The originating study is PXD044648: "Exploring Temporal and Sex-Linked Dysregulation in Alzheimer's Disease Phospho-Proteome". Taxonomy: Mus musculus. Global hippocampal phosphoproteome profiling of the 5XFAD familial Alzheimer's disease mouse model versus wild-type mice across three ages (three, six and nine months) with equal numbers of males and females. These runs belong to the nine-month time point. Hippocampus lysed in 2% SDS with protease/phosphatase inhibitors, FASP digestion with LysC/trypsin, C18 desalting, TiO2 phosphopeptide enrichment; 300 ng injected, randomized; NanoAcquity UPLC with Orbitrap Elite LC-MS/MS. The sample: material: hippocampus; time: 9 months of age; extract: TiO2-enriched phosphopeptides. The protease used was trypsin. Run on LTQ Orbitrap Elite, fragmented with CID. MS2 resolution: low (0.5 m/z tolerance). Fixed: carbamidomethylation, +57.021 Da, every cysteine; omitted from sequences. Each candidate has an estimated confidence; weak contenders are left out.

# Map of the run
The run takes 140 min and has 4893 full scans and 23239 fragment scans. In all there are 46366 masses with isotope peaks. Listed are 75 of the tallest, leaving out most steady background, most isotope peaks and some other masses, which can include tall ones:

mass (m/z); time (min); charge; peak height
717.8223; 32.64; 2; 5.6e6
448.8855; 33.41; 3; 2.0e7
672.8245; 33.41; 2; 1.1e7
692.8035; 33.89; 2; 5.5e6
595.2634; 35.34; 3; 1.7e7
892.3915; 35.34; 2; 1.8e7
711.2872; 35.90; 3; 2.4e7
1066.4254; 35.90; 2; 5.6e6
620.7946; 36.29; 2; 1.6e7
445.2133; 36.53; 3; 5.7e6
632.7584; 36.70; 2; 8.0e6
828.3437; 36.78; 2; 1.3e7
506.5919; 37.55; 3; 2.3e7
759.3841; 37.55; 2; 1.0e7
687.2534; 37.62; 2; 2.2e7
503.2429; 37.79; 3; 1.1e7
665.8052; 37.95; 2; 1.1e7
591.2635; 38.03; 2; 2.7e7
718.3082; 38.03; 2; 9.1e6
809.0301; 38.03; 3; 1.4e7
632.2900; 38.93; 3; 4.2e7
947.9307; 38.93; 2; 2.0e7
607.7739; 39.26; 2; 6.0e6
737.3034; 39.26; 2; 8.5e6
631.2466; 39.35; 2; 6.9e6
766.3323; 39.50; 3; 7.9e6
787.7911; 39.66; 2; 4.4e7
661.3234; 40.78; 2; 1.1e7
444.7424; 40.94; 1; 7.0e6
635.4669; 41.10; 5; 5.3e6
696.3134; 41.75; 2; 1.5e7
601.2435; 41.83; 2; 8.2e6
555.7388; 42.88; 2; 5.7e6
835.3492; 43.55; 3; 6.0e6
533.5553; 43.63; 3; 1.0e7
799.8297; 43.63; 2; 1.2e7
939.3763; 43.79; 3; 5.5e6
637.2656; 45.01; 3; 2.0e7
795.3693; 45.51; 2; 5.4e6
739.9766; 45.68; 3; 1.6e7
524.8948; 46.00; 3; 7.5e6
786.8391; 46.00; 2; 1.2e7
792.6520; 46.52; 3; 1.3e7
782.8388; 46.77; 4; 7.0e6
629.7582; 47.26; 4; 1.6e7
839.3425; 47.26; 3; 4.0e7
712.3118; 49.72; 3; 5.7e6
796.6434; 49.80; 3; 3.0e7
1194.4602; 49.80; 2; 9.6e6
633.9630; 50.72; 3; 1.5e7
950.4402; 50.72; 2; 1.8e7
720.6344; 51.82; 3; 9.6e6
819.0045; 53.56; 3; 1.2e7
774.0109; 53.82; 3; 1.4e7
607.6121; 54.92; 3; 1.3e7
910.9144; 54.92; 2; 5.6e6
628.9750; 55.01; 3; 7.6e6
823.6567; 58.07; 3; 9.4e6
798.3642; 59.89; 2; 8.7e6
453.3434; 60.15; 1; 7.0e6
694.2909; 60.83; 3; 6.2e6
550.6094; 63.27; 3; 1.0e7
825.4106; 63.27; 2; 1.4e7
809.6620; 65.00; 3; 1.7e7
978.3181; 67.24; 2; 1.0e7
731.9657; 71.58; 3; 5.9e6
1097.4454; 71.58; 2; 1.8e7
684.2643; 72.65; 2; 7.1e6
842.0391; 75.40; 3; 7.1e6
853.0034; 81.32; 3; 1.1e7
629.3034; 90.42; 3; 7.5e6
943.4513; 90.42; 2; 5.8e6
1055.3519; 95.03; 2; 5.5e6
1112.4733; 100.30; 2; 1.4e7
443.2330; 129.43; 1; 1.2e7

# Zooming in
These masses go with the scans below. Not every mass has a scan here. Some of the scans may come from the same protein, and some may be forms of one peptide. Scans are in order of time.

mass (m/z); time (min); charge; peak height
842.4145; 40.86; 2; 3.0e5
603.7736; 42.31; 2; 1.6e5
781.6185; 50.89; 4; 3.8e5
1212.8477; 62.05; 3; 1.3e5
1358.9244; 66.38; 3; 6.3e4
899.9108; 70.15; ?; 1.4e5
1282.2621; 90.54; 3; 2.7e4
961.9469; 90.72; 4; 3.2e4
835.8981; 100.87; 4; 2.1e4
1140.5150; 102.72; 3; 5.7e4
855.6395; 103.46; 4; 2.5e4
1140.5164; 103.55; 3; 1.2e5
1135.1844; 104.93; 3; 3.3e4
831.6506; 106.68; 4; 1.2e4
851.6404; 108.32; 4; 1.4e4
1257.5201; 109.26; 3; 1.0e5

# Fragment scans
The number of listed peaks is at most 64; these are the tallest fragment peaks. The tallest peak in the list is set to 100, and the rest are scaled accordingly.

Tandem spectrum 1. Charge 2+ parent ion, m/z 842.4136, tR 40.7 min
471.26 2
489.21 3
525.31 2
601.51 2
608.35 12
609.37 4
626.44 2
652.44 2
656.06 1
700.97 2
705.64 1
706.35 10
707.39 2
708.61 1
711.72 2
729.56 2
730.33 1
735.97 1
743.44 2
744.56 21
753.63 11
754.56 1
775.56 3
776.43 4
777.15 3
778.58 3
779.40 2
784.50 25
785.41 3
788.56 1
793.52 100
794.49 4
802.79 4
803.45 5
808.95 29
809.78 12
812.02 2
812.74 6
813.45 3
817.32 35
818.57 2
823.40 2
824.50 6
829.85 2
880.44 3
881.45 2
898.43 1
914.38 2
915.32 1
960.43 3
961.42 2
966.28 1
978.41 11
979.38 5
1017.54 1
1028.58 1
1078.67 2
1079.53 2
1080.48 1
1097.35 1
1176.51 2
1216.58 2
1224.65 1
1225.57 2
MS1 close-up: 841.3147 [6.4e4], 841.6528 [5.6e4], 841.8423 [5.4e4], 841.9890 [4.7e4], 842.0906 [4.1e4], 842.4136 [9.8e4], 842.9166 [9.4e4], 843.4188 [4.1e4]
Putative peptide: VAVVRT[Phospho]PPKS[Phospho]PSASK
How sure: about even, 55%
Next best: VAVVRT[Phospho]PPKSPSAS[Phospho]K [less likely, 30%]; VAVVRT[Phospho]PPKSPS[Phospho]ASK [less likely, 10%]
The site of the modification is ambiguous.
From: Microtubule-associated protein tau (Mapt, P10637)
Annotated peaks (top candidate):
489.21,y5
608.35,b6-H3PO4
706.35,b6
707.39,b6 iso1
784.50,y7
793.52,p-H3PO4^2+
803.45,b7
880.44,y9-H3PO4
960.43,y9-H2O
978.41,y9
979.38,y9 iso1

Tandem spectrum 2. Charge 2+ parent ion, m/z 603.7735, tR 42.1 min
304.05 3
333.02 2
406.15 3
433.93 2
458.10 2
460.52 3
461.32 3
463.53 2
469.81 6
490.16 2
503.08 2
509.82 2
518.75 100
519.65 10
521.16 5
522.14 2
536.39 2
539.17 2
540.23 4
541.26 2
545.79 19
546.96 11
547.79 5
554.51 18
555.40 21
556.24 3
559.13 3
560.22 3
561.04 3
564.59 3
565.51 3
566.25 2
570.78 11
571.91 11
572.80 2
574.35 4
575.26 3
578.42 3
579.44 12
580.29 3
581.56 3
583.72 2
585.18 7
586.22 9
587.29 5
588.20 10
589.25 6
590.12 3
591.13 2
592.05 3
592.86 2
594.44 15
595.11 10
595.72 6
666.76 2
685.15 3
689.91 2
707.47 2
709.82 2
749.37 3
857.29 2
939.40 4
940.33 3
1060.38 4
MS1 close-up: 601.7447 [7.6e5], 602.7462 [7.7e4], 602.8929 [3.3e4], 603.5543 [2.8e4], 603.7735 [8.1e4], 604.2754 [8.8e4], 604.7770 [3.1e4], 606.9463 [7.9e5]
Putative peptide: LGPPSS[Phospho]PSAADK
How sure: more likely than not, 70%
Next best: LGPPS[Phospho]SPSAADK [less likely, 20%]; LGPPSSPS[Phospho]AADK [less likely, 5%]
The site of the modification is ambiguous.
From: Protein EFR3 homolog A (Efr3a, Q8BG67)
Annotated peaks (top candidate):
333.02,y3
518.75,y10^2+
521.16,b6-H3PO4
522.14,b6-H3PO4 iso1
588.20,y6
594.44,p-H2O^2+
939.40,y9
940.33,y9 iso1
1060.38,b11

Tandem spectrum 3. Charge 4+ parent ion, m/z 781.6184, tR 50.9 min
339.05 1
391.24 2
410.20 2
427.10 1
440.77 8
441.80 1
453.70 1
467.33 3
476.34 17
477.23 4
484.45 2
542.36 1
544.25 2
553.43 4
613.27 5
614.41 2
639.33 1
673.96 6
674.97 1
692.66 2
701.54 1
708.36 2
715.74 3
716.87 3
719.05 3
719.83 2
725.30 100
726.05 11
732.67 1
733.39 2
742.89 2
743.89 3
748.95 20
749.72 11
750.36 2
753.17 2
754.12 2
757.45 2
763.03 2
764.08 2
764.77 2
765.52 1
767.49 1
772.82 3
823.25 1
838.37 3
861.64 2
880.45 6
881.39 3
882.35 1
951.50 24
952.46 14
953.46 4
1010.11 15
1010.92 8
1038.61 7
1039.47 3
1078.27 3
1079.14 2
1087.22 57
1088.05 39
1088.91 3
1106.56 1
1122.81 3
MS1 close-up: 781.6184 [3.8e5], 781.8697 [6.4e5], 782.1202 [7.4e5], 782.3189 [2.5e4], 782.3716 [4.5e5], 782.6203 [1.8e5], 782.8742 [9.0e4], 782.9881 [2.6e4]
Putative peptide: KAEAAAAPAVAPGPAQPGHVS[Phospho]PTPATTS[Phospho]PGEK
How sure: about even, 60%
Next best: KAEAAAAPAVAPGPAQPGHVSPT[Phospho]PATTS[Phospho]PGEK [less likely, 10%]; KAEAAAAPAVAPGPAQPGHVS[Phospho]PT[Phospho]PATTSPGEK [less likely, 5%]; KAEAAAAPAVAPGPAQPGHVS[Phospho]PTPATT[Phospho]SPGEK [less likely, 5%]; none of these [less likely, 20%]
The site of the modification is ambiguous.
From: Numb-like protein (Numbl, O08919), if the peptide is right
Annotated peaks (top candidate):
440.77,b10^2+
476.34,b11^2+
553.43,b13^2+
613.27,b7
614.41,b7 iso1
725.30,y21^3+
748.95,y22^3+
880.45,b10
881.39,b10 iso1
951.50,b11
952.46,b11 iso1
1010.11,y19^2+
1087.22,y21^2+

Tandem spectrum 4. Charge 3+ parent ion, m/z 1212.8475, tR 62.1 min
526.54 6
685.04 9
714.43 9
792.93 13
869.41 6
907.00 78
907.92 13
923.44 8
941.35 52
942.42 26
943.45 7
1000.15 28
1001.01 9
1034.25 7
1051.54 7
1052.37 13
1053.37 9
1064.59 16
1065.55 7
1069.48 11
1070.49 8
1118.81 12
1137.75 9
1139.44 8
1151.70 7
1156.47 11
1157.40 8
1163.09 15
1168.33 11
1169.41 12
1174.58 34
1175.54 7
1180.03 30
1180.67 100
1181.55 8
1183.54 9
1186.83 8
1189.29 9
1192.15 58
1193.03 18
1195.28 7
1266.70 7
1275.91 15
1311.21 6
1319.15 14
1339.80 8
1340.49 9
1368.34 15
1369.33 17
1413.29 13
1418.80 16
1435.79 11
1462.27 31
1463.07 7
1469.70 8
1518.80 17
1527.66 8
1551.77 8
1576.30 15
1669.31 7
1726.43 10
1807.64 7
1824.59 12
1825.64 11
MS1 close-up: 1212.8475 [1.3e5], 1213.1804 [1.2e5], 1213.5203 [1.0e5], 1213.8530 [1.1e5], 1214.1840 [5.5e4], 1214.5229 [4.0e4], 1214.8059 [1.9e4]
Putative peptide: GQNGEDLSTGGAS[Phospho]PSAEGEPMSESLVQPGHDSEATK
How sure: highly likely, 85%
Next best: GQNGEDLSTGGASPS[Phospho]AEGEPMSESLVQPGHDSEATK [less likely, 15%]
The site of the modification is ambiguous.
From: Protein HEXIM1 (Hexim1, Q8R409)
Annotated peaks (top candidate):
685.04,y13^2+
714.43,b7
792.93,y15^2+
907.00,y17^2+
923.44,y9-H2O
941.35,y9
942.42,y9 iso1
1000.15,y19^2+
1052.37,y10-NH3
1053.37,y10-NH3 iso1
1064.59,y20^2+
1069.48,y10
1156.47,b13-H3PO4
1157.40,b13-H3PO4 iso1
1168.33,y11
1169.41,b24-H2O^2+
1180.67,p-H3PO4^3+
1192.15,y23^2+
1266.70,y24-H2O^2+
1311.21,y25^2+
1319.15,y27-H3PO4^2+
1340.49,b15-H3PO4
1368.34,y27^2+ or y13
1413.29,y29-H3PO4^2+
1418.80,y28^2+
1462.27,y29^2+
1469.70,y30-H3PO4^2+
1518.80,y30^2+
1551.77,b31^2+
1576.30,y31^2+
1669.31,y33^2+
1726.43,y34^2+
1807.64,b19-NH3
1824.59,b19
1825.64,b19 iso1

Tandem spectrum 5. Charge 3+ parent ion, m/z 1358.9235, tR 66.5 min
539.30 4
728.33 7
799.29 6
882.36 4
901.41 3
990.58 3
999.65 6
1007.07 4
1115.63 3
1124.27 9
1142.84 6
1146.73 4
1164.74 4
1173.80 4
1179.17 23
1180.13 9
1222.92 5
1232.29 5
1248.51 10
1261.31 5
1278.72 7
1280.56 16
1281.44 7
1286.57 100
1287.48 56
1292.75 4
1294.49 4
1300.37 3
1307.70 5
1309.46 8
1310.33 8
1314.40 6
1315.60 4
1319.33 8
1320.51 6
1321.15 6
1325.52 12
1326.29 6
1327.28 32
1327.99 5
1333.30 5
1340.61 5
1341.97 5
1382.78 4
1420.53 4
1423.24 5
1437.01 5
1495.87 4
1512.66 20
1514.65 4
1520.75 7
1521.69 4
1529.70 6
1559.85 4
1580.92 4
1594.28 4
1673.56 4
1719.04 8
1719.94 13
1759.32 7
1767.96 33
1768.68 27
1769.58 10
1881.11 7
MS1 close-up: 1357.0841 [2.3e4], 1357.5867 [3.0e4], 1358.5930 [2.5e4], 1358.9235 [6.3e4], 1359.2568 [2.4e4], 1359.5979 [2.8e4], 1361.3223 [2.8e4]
Putative peptide: ESPPQPPADDGAEEPGSETSDAKST[Phospho]PTAEDVTAPLVDER with an M+2 precursor
How sure: less likely, 30%
Next best: ESPPQPPADDGAEEPGSETSDAKS[Phospho]TPTAEDVTAPLVDER with an M+2 precursor [less likely, 25%]; ESPPQPPADDGAEEPGS[Phospho]ETSDAKSTPTAEDVTAPLVDER with an M+2 precursor [less likely, 15%]; ESPPQPPADDGAEEPGSETS[Phospho]DAKSTPTAEDVTAPLVDER with an M+2 precursor [less likely, 10%]; none of these [less likely, 20%]
The site of the modification is ambiguous.
From: Microtubule-associated protein tau (Mapt, P10637), if the peptide is right
Annotated peaks (top candidate):
539.30,b5
799.29,y7
901.41,b9-H2O
999.65,y9
1179.17,y34^3+
1232.29,b25-H3PO4^2+
1280.56,b26-H3PO4^2+ or y37-H2O^3+
1286.57,y37^3+
1309.46,y38-H2O^3+
1325.52,p-H3PO4^3+
1327.28,y25^2+
1420.53,b14
1512.66,y14
1767.96,y34^2+

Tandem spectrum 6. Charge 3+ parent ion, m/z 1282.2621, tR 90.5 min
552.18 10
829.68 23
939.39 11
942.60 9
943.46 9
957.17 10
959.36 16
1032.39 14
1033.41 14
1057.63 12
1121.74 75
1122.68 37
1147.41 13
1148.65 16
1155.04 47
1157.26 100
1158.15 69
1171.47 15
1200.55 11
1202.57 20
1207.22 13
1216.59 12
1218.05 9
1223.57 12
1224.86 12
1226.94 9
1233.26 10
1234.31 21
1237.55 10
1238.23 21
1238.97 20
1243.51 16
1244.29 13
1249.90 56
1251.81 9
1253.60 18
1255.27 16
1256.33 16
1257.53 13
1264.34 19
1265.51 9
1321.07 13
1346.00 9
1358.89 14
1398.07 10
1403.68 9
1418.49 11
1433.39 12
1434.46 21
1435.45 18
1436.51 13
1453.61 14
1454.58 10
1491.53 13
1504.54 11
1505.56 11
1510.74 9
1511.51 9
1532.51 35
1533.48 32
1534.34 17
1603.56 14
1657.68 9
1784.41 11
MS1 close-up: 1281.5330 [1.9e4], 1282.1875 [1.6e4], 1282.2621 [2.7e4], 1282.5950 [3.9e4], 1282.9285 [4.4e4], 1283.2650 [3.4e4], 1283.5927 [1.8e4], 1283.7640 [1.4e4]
Putative peptide: LAS[Phospho]PSGSTS[Phospho]SGLEVVAPEVTSAPVSGPGILDDSATICR
How sure: less likely, 10%
Next best: LAS[Phospho]PSGSTSS[Phospho]GLEVVAPEVTSAPVSGPGILDDSATICR [less likely, 10%]; LAS[Phospho]PSGS[Phospho]TSSGLEVVAPEVTSAPVSGPGILDDSATICR [less likely, 5%]; LAS[Phospho]PS[Phospho]GSTSSGLEVVAPEVTSAPVSGPGILDDSATICR [less likely, 5%]; none of these [more likely than not, 70%]
The site of the modification is ambiguous.
From: Transcription intermediary factor 1-beta (Trim28, Q62318), if the peptide is right
Annotated peaks (top candidate):
829.68,y16^2+
959.36,y19^2+
1032.39,y9-H2O
1121.74,y22^2+
1157.26,y23^2+
1202.57,y11-H2O
1249.90,p-H3PO4^3+
1256.33,y25^2+
1321.07,y26^2+
1398.07,b29^2+
1433.39,b14
1532.51,b15 or y30^2+
1603.56,b16
1657.68,y16

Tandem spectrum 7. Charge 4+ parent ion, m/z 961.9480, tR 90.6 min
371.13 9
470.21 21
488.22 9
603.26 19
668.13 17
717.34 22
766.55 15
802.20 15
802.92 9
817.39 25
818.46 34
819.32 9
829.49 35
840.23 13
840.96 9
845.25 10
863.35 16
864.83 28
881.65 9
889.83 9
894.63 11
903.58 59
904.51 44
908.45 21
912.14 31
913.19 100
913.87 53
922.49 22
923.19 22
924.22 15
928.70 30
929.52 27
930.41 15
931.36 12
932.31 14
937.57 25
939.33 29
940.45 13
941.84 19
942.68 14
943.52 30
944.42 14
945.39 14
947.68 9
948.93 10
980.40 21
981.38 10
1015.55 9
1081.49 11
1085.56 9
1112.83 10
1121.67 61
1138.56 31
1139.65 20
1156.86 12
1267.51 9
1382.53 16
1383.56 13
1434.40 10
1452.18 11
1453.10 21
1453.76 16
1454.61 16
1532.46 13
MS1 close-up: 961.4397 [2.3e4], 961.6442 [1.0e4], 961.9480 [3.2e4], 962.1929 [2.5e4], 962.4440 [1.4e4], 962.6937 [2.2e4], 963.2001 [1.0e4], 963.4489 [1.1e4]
Putative peptide: LAS[Phospho]PSGS[Phospho]TSSGLEVVAPEVTSAPVSGPGILDDSATICR
How sure: less likely, 10%
Next best: LAS[Phospho]PS[Phospho]GSTSSGLEVVAPEVTSAPVSGPGILDDSATICR [less likely, 10%]; LAS[Phospho]PSGSTS[Phospho]SGLEVVAPEVTSAPVSGPGILDDSATICR [less likely, 10%]; LAS[Phospho]PSGSTSS[Phospho]GLEVVAPEVTSAPVSGPGILDDSATICR [less likely, 10%]; none of these [about even, 60%]
The site of the modification is ambiguous.
From: Transcription intermediary factor 1-beta (Trim28, Q62318), if the peptide is right
Annotated peaks (top candidate):
603.26,y5-NH3 or b12^2+
829.49,y16^2+
908.45,y18^2+
1015.55,b20^2+
1085.56,b22-H2O^2+
1121.67,y22^2+
1532.46,b15

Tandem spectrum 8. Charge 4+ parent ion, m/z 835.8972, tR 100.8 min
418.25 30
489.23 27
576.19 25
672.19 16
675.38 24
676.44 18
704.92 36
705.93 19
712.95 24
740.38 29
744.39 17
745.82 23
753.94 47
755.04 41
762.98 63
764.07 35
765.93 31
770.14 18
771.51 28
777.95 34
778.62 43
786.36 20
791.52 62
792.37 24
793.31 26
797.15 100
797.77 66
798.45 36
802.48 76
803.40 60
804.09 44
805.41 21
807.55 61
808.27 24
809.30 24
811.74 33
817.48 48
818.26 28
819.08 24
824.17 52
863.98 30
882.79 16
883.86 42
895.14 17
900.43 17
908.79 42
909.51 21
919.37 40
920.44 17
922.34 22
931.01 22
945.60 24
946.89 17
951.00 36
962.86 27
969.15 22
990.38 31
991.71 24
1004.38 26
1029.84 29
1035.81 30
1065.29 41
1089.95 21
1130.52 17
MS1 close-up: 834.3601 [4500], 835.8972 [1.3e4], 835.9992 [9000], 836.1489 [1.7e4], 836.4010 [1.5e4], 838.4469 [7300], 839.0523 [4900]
Putative peptide: HLSNVSSTGS[Phospho]IDM[Oxidation]VDSPQLATLADEVSASLAK with an M+1 precursor
How sure: less likely, 25%
Next best: HLS[Phospho]NVSSTGSIDM[Oxidation]VDSPQLATLADEVSASLAK with an M+1 precursor [less likely, 20%]; HLSNVS[Phospho]STGSIDM[Oxidation]VDSPQLATLADEVSASLAK with an M+1 precursor [less likely, 15%]; HLSNVSS[Phospho]TGSIDM[Oxidation]VDSPQLATLADEVSASLAK with an M+1 precursor [less likely, 15%]; none of these [less likely, 25%]
The site of the modification is ambiguous.
From: Microtubule-associated protein tau (Mapt, P10637), if the peptide is right
Annotated peaks (top candidate):
418.25,y4
489.23,y5
576.19,y6
675.38,y7
762.98,b14^2+
771.51,b15-H3PO4^2+
786.36,y8-H2O
807.55,y16^2+
808.27,b8-H2O
809.30,b8-NH3
863.98,b16^2+
908.79,y18^2+
919.37,y9
920.44,y9 iso1
990.38,y10

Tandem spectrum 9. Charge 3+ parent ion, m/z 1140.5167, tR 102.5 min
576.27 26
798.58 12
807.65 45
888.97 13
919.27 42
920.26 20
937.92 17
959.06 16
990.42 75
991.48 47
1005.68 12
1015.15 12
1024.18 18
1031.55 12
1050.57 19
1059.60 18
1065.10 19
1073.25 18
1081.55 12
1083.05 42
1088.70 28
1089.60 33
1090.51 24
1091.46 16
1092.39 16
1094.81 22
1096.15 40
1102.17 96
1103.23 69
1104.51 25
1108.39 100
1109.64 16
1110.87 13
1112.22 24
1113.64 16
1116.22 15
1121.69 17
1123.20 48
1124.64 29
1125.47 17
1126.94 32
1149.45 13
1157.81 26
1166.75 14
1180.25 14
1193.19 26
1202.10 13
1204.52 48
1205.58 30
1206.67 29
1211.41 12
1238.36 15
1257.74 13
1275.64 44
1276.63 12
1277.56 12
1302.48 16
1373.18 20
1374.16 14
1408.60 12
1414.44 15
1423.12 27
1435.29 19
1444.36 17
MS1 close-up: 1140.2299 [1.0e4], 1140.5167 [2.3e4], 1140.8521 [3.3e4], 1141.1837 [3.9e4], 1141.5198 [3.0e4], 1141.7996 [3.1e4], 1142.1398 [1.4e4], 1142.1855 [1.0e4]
Putative peptide: HLSNVS[Phospho]STGSIDM[Oxidation]VDS[Phospho]PQLATLADEVSASLAK
How sure: less likely, 10%
Next best: HLSNVS[Phospho]S[Phospho]TGSIDM[Oxidation]VDSPQLATLADEVSASLAK [less likely, 10%]; HLS[Phospho]NVSSTGSIDM[Oxidation]VDS[Phospho]PQLATLADEVSASLAK [less likely, 10%]; HLS[Phospho]NVSS[Phospho]TGSIDM[Oxidation]VDSPQLATLADEVSASLAK [less likely, 10%]; none of these [about even, 60%]
The site of the modification is ambiguous.
From: Microtubule-associated protein tau (Mapt, P10637), if the peptide is right
Annotated peaks (top candidate):
576.27,y6
807.65,y16^2+
919.27,y9
920.26,y9 iso1
990.42,y10
991.48,y10 iso1
1059.60,b20-H3PO4^2+
1202.10,b23-H3PO4^2+
1204.52,y12
1205.58,y12 iso1
1257.74,y24^2+
1275.64,y13
1276.63,y13 iso1
1373.18,b25^2+
1435.29,y27^2+

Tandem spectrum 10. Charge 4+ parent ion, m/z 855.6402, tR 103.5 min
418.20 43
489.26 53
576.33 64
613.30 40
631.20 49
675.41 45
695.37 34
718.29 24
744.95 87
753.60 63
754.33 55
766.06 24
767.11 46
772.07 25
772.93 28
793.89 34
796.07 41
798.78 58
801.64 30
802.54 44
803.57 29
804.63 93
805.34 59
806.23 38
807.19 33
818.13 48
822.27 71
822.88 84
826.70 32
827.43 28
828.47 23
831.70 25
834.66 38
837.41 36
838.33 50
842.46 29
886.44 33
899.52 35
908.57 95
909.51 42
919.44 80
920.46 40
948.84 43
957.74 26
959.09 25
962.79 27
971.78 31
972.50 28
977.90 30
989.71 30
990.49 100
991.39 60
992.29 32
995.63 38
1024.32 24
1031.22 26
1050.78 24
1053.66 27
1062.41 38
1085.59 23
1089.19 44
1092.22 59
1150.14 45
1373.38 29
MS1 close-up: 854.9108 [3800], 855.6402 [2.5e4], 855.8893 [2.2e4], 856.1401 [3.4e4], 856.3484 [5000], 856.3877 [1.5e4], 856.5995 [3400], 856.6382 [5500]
Putative peptide: HLS[Phospho]NVSSTGSIDM[Oxidation]VDS[Phospho]PQLATLADEVSASLAK
How sure: less likely, 15%
Next best: HLS[Phospho]NVSS[Phospho]TGSIDM[Oxidation]VDSPQLATLADEVSASLAK [less likely, 10%]; HLSNVSSTGS[Phospho]IDM[Oxidation]VDS[Phospho]PQLATLADEVSASLAK [less likely, 10%]; HLS[Phospho]NVSSTGS[Phospho]IDM[Oxidation]VDSPQLATLADEVSASLAK [less likely, 10%]; none of these [about even, 55%]
The site of the modification is ambiguous.
From: Microtubule-associated protein tau (Mapt, P10637), if the peptide is right
Annotated peaks (top candidate):
418.20,y4 or b3
489.26,y5
576.33,y6
631.20,b5
675.41,y7
718.29,b6
805.34,b7
806.23,b7 iso1
919.44,y9
920.46,y9 iso1
972.50,y10-H2O
990.49,y10
991.39,y10 iso1
1024.32,b19-H3PO4^2+
1085.59,y11-H2O
1373.38,b25^2+ or b26-H3PO4^2+

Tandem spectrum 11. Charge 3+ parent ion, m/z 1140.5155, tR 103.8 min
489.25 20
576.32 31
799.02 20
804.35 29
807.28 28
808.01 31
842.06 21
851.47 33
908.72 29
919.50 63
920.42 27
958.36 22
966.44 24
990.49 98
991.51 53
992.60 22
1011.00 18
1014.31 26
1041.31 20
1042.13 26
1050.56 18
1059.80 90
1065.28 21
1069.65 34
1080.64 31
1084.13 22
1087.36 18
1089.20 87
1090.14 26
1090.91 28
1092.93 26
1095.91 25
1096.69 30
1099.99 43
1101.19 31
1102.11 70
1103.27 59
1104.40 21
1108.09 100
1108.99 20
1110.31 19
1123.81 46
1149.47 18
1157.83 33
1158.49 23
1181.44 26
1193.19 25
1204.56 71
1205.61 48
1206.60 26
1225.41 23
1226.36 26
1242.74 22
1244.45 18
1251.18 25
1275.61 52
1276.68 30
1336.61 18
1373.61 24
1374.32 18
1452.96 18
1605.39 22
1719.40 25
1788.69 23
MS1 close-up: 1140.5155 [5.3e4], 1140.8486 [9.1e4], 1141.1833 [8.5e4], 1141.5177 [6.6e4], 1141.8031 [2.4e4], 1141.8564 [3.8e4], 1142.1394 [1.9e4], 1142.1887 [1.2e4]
Putative peptide: HLSNVS[Phospho]STGSIDM[Oxidation]VDS[Phospho]PQLATLADEVSASLAK
How sure: less likely, 15%
Next best: HLSNVSS[Phospho]TGSIDM[Oxidation]VDS[Phospho]PQLATLADEVSASLAK [less likely, 15%]; HLS[Phospho]NVSSTGSIDM[Oxidation]VDS[Phospho]PQLATLADEVSASLAK [less likely, 15%]; HLSNVSSTGS[Phospho]IDM[Oxidation]VDS[Phospho]PQLATLADEVSASLAK [less likely, 10%]; none of these [about even, 45%]
The site of the modification is ambiguous.
From: Microtubule-associated protein tau (Mapt, P10637), if the peptide is right
Annotated peaks (top candidate):
489.25,y5
576.32,y6
804.35,y8
807.28,y16^2+
842.06,y17-H3PO4^2+
919.50,y9
920.42,y9 iso1
990.49,y10
991.51,y10 iso1
1059.80,b20-H3PO4^2+
1108.09,p-H3PO4^3+
1204.56,y12
1205.61,y12 iso1
1251.18,b23^2+
1275.61,y13
1276.68,y13 iso1

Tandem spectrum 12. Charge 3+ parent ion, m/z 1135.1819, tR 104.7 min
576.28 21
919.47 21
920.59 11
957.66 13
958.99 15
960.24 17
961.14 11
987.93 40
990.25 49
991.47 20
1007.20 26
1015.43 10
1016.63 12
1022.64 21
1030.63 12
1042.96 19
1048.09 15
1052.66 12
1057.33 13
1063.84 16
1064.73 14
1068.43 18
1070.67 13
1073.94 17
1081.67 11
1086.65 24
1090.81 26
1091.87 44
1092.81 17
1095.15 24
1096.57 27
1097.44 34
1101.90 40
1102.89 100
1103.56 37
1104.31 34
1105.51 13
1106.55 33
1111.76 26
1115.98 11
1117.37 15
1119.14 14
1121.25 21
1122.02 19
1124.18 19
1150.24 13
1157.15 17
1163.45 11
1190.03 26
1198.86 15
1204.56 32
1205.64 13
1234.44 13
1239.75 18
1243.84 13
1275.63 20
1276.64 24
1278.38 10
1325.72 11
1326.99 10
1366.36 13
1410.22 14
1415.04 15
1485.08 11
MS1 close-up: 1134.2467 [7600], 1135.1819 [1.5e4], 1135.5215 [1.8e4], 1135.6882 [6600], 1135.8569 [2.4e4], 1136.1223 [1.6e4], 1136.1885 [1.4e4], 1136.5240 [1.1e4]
Putative peptide: HLSNVS[Phospho]STGSIDMVDS[Phospho]PQLATLADEVSASLAK
How sure: less likely, 25%
Next best: HLS[Phospho]NVSSTGSIDMVDS[Phospho]PQLATLADEVSASLAK [less likely, 25%]; HLSNVSS[Phospho]TGSIDMVDS[Phospho]PQLATLADEVSASLAK [less likely, 20%]; HLSNVSSTGS[Phospho]IDMVDS[Phospho]PQLATLADEVSASLAK [less likely, 10%]; none of these [less likely, 20%]
The site of the modification is ambiguous.
From: Microtubule-associated protein tau (Mapt, P10637), if the peptide is right
Annotated peaks (top candidate):
576.28,y6
919.47,y9
920.59,y9 iso1
1091.87,b20-H2O^2+ or b20-NH3^2+
1102.89,p-H3PO4^3+
1103.56,y11
1121.25,y21^2+
1163.45,b11
1204.56,y12
1205.64,y12 iso1
1275.63,y13
1415.04,b26^2+

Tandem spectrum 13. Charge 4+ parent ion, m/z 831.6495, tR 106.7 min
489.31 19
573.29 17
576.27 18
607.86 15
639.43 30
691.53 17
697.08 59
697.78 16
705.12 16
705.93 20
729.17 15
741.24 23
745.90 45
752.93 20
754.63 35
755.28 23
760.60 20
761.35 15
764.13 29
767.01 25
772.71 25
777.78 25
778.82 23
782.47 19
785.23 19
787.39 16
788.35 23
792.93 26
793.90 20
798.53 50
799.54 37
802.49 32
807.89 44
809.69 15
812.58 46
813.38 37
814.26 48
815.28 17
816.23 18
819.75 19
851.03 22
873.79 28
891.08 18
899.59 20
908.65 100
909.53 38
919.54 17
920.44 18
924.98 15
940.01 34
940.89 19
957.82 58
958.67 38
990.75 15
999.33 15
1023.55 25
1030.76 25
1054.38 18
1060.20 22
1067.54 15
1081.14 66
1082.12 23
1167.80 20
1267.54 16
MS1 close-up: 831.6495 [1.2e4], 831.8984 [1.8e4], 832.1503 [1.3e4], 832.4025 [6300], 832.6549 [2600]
Putative peptide: HLSNVSSTGS[Phospho]IDMVDSPQLATLADEVSASLAK
How sure: less likely, 20%
Next best: HLS[Phospho]NVSSTGSIDMVDSPQLATLADEVSASLAK [less likely, 20%]; HLSNVS[Phospho]STGSIDMVDSPQLATLADEVSASLAK [less likely, 20%]; HLSNVSS[Phospho]TGSIDMVDSPQLATLADEVSASLAK [less likely, 15%]; none of these [less likely, 25%]
The site of the modification is ambiguous.
From: Microtubule-associated protein tau (Mapt, P10637), if the peptide is right
Annotated peaks (top candidate):
489.31,y5
576.27,y6
787.39,y8-NH3
812.58,b15^2+
851.03,y17^2+
908.65,y18^2+
919.54,y9 or b18-H3PO4^2+
957.82,y19^2+
1023.55,y20^2+
1081.14,y21^2+
1167.80,b22^2+

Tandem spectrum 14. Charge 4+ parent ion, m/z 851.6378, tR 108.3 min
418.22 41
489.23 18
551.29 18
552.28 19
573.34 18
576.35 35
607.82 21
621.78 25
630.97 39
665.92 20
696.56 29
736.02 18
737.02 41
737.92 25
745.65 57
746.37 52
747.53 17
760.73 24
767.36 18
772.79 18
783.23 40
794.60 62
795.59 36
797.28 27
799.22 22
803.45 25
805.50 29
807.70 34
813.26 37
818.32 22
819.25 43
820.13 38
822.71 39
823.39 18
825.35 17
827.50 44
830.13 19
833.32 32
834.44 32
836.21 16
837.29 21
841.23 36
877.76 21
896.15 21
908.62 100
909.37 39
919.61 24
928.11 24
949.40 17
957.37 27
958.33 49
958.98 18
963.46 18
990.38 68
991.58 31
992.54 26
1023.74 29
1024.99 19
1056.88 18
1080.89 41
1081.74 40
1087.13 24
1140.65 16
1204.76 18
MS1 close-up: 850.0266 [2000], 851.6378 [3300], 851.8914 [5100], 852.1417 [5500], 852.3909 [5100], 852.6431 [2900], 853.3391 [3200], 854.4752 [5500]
Putative peptide: HLSNVS[Phospho]STGS[Phospho]IDMVDSPQLATLADEVSASLAK
How sure: less likely, 20%
Next best: HLSNVSS[Phospho]TGS[Phospho]IDMVDSPQLATLADEVSASLAK [less likely, 20%]; HLSNVS[Phospho]S[Phospho]TGSIDMVDSPQLATLADEVSASLAK [less likely, 15%]; HLSNVS[Phospho]ST[Phospho]GSIDMVDSPQLATLADEVSASLAK [less likely, 5%]; none of these [about even, 40%]
The site of the modification is ambiguous.
From: Microtubule-associated protein tau (Mapt, P10637), if the peptide is right
Annotated peaks (top candidate):
418.22,y4
489.23,y5
551.29,b5
552.28,y11^2+
573.34,b11-H3PO4^2+
576.35,y6
630.97,b12-H3PO4^2+
696.56,b13-H3PO4^2+
803.45,b15-H3PO4^2+
807.70,y16^2+
827.50,p-H3PO4^4+
896.15,b16^2+
908.62,y18^2+
919.61,y9
958.33,y19^2+
963.46,b9
990.38,y10
1023.74,y20^2+
1080.89,y21^2+
1204.76,y12

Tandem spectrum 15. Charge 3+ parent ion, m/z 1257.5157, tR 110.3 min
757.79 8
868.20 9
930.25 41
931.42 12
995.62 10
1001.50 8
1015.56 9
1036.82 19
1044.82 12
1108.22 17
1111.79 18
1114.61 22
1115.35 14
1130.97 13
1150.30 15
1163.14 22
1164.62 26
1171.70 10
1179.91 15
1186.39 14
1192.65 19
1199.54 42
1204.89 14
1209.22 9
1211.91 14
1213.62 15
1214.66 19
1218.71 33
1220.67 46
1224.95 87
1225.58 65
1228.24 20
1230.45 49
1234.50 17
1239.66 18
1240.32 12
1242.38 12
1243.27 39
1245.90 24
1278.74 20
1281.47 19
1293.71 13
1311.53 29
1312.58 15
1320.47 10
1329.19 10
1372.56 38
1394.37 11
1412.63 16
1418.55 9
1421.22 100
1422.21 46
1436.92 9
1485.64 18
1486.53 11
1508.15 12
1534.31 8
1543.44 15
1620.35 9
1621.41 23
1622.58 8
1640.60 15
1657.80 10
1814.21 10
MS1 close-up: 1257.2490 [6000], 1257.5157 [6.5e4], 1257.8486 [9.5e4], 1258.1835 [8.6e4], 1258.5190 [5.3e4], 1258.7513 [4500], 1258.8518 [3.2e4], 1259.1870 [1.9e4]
Putative peptide: ALEN[Deamidated]GEADEPSFS[Phospho]DPEDFVDDVS[Phospho]EEELLGDVLK
How sure: highly likely, 90%
From: Eukaryotic translation initiation factor 3 subunit B (Eif3b, Q8JZQ9)
Annotated peaks:
930.25,b9
931.42,b9 iso1
1001.50,y17^2+
1015.56,y9
1114.61,y19^2+ or b20-H2O^2+
1213.62,y11-H3PO4
1224.95,p-H3PO4^3+
1230.45,b22^2+
1311.53,y11
1329.19,y22^2+
1372.56,y23^2+
1421.22,y24^2+
1485.64,y25^2+
1543.44,b14 or y26^2+
1640.60,y14 or b15
1657.80,b30-H3PO4^2+

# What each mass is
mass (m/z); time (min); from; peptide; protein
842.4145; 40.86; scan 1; VAVVRT[Phospho]PPKS[Phospho]PSASK (site uncertain); Mapt
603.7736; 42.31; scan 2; LGPPSS[Phospho]PSAADK (site uncertain); Efr3a
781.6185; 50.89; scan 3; KAEAAAAPAVAPGPAQPGHVS[Phospho]PTPATTS[Phospho]PGEK (uncertain); Numbl, if the peptide is right
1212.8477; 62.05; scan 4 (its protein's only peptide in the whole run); GQNGEDLSTGGAS[Phospho]PSAEGEPMSESLVQPGHDSEATK (site uncertain); Hexim1 (rests on one peptide)
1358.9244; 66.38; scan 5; ESPPQPPADDGAEEPGSETSDAKST[Phospho]PTAEDVTAPLVDER with an M+2 precursor (only a guess); Mapt, if the peptide is right
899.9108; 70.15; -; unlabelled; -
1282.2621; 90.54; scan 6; LAS[Phospho]PSGSTS[Phospho]SGLEVVAPEVTSAPVSGPGILDDSATICR (only a guess); Trim28, if the peptide is right
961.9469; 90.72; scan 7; LAS[Phospho]PSGS[Phospho]TSSGLEVVAPEVTSAPVSGPGILDDSATICR (only a guess); Trim28, if the peptide is right
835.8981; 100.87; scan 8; HLSNVSSTGS[Phospho]IDM[Oxidation]VDSPQLATLADEVSASLAK with an M+1 precursor (only a guess); Mapt, if the peptide is right
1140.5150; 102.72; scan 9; HLSNVS[Phospho]STGSIDM[Oxidation]VDS[Phospho]PQLATLADEVSASLAK (only a guess); Mapt, if the peptide is right
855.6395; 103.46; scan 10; HLS[Phospho]NVSSTGSIDM[Oxidation]VDS[Phospho]PQLATLADEVSASLAK (only a guess); Mapt, if the peptide is right
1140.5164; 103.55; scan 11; HLSNVS[Phospho]STGSIDM[Oxidation]VDS[Phospho]PQLATLADEVSASLAK (only a guess); Mapt, if the peptide is right
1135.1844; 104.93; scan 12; HLSNVS[Phospho]STGSIDMVDS[Phospho]PQLATLADEVSASLAK (only a guess); Mapt, if the peptide is right
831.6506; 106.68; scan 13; HLSNVSSTGS[Phospho]IDMVDSPQLATLADEVSASLAK (only a guess); Mapt, if the peptide is right
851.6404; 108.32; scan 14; HLSNVS[Phospho]STGS[Phospho]IDMVDSPQLATLADEVSASLAK (only a guess); Mapt, if the peptide is right
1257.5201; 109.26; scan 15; ALEN[Deamidated]GEADEPSFS[Phospho]DPEDFVDDVS[Phospho]EEELLGDVLK; Eif3b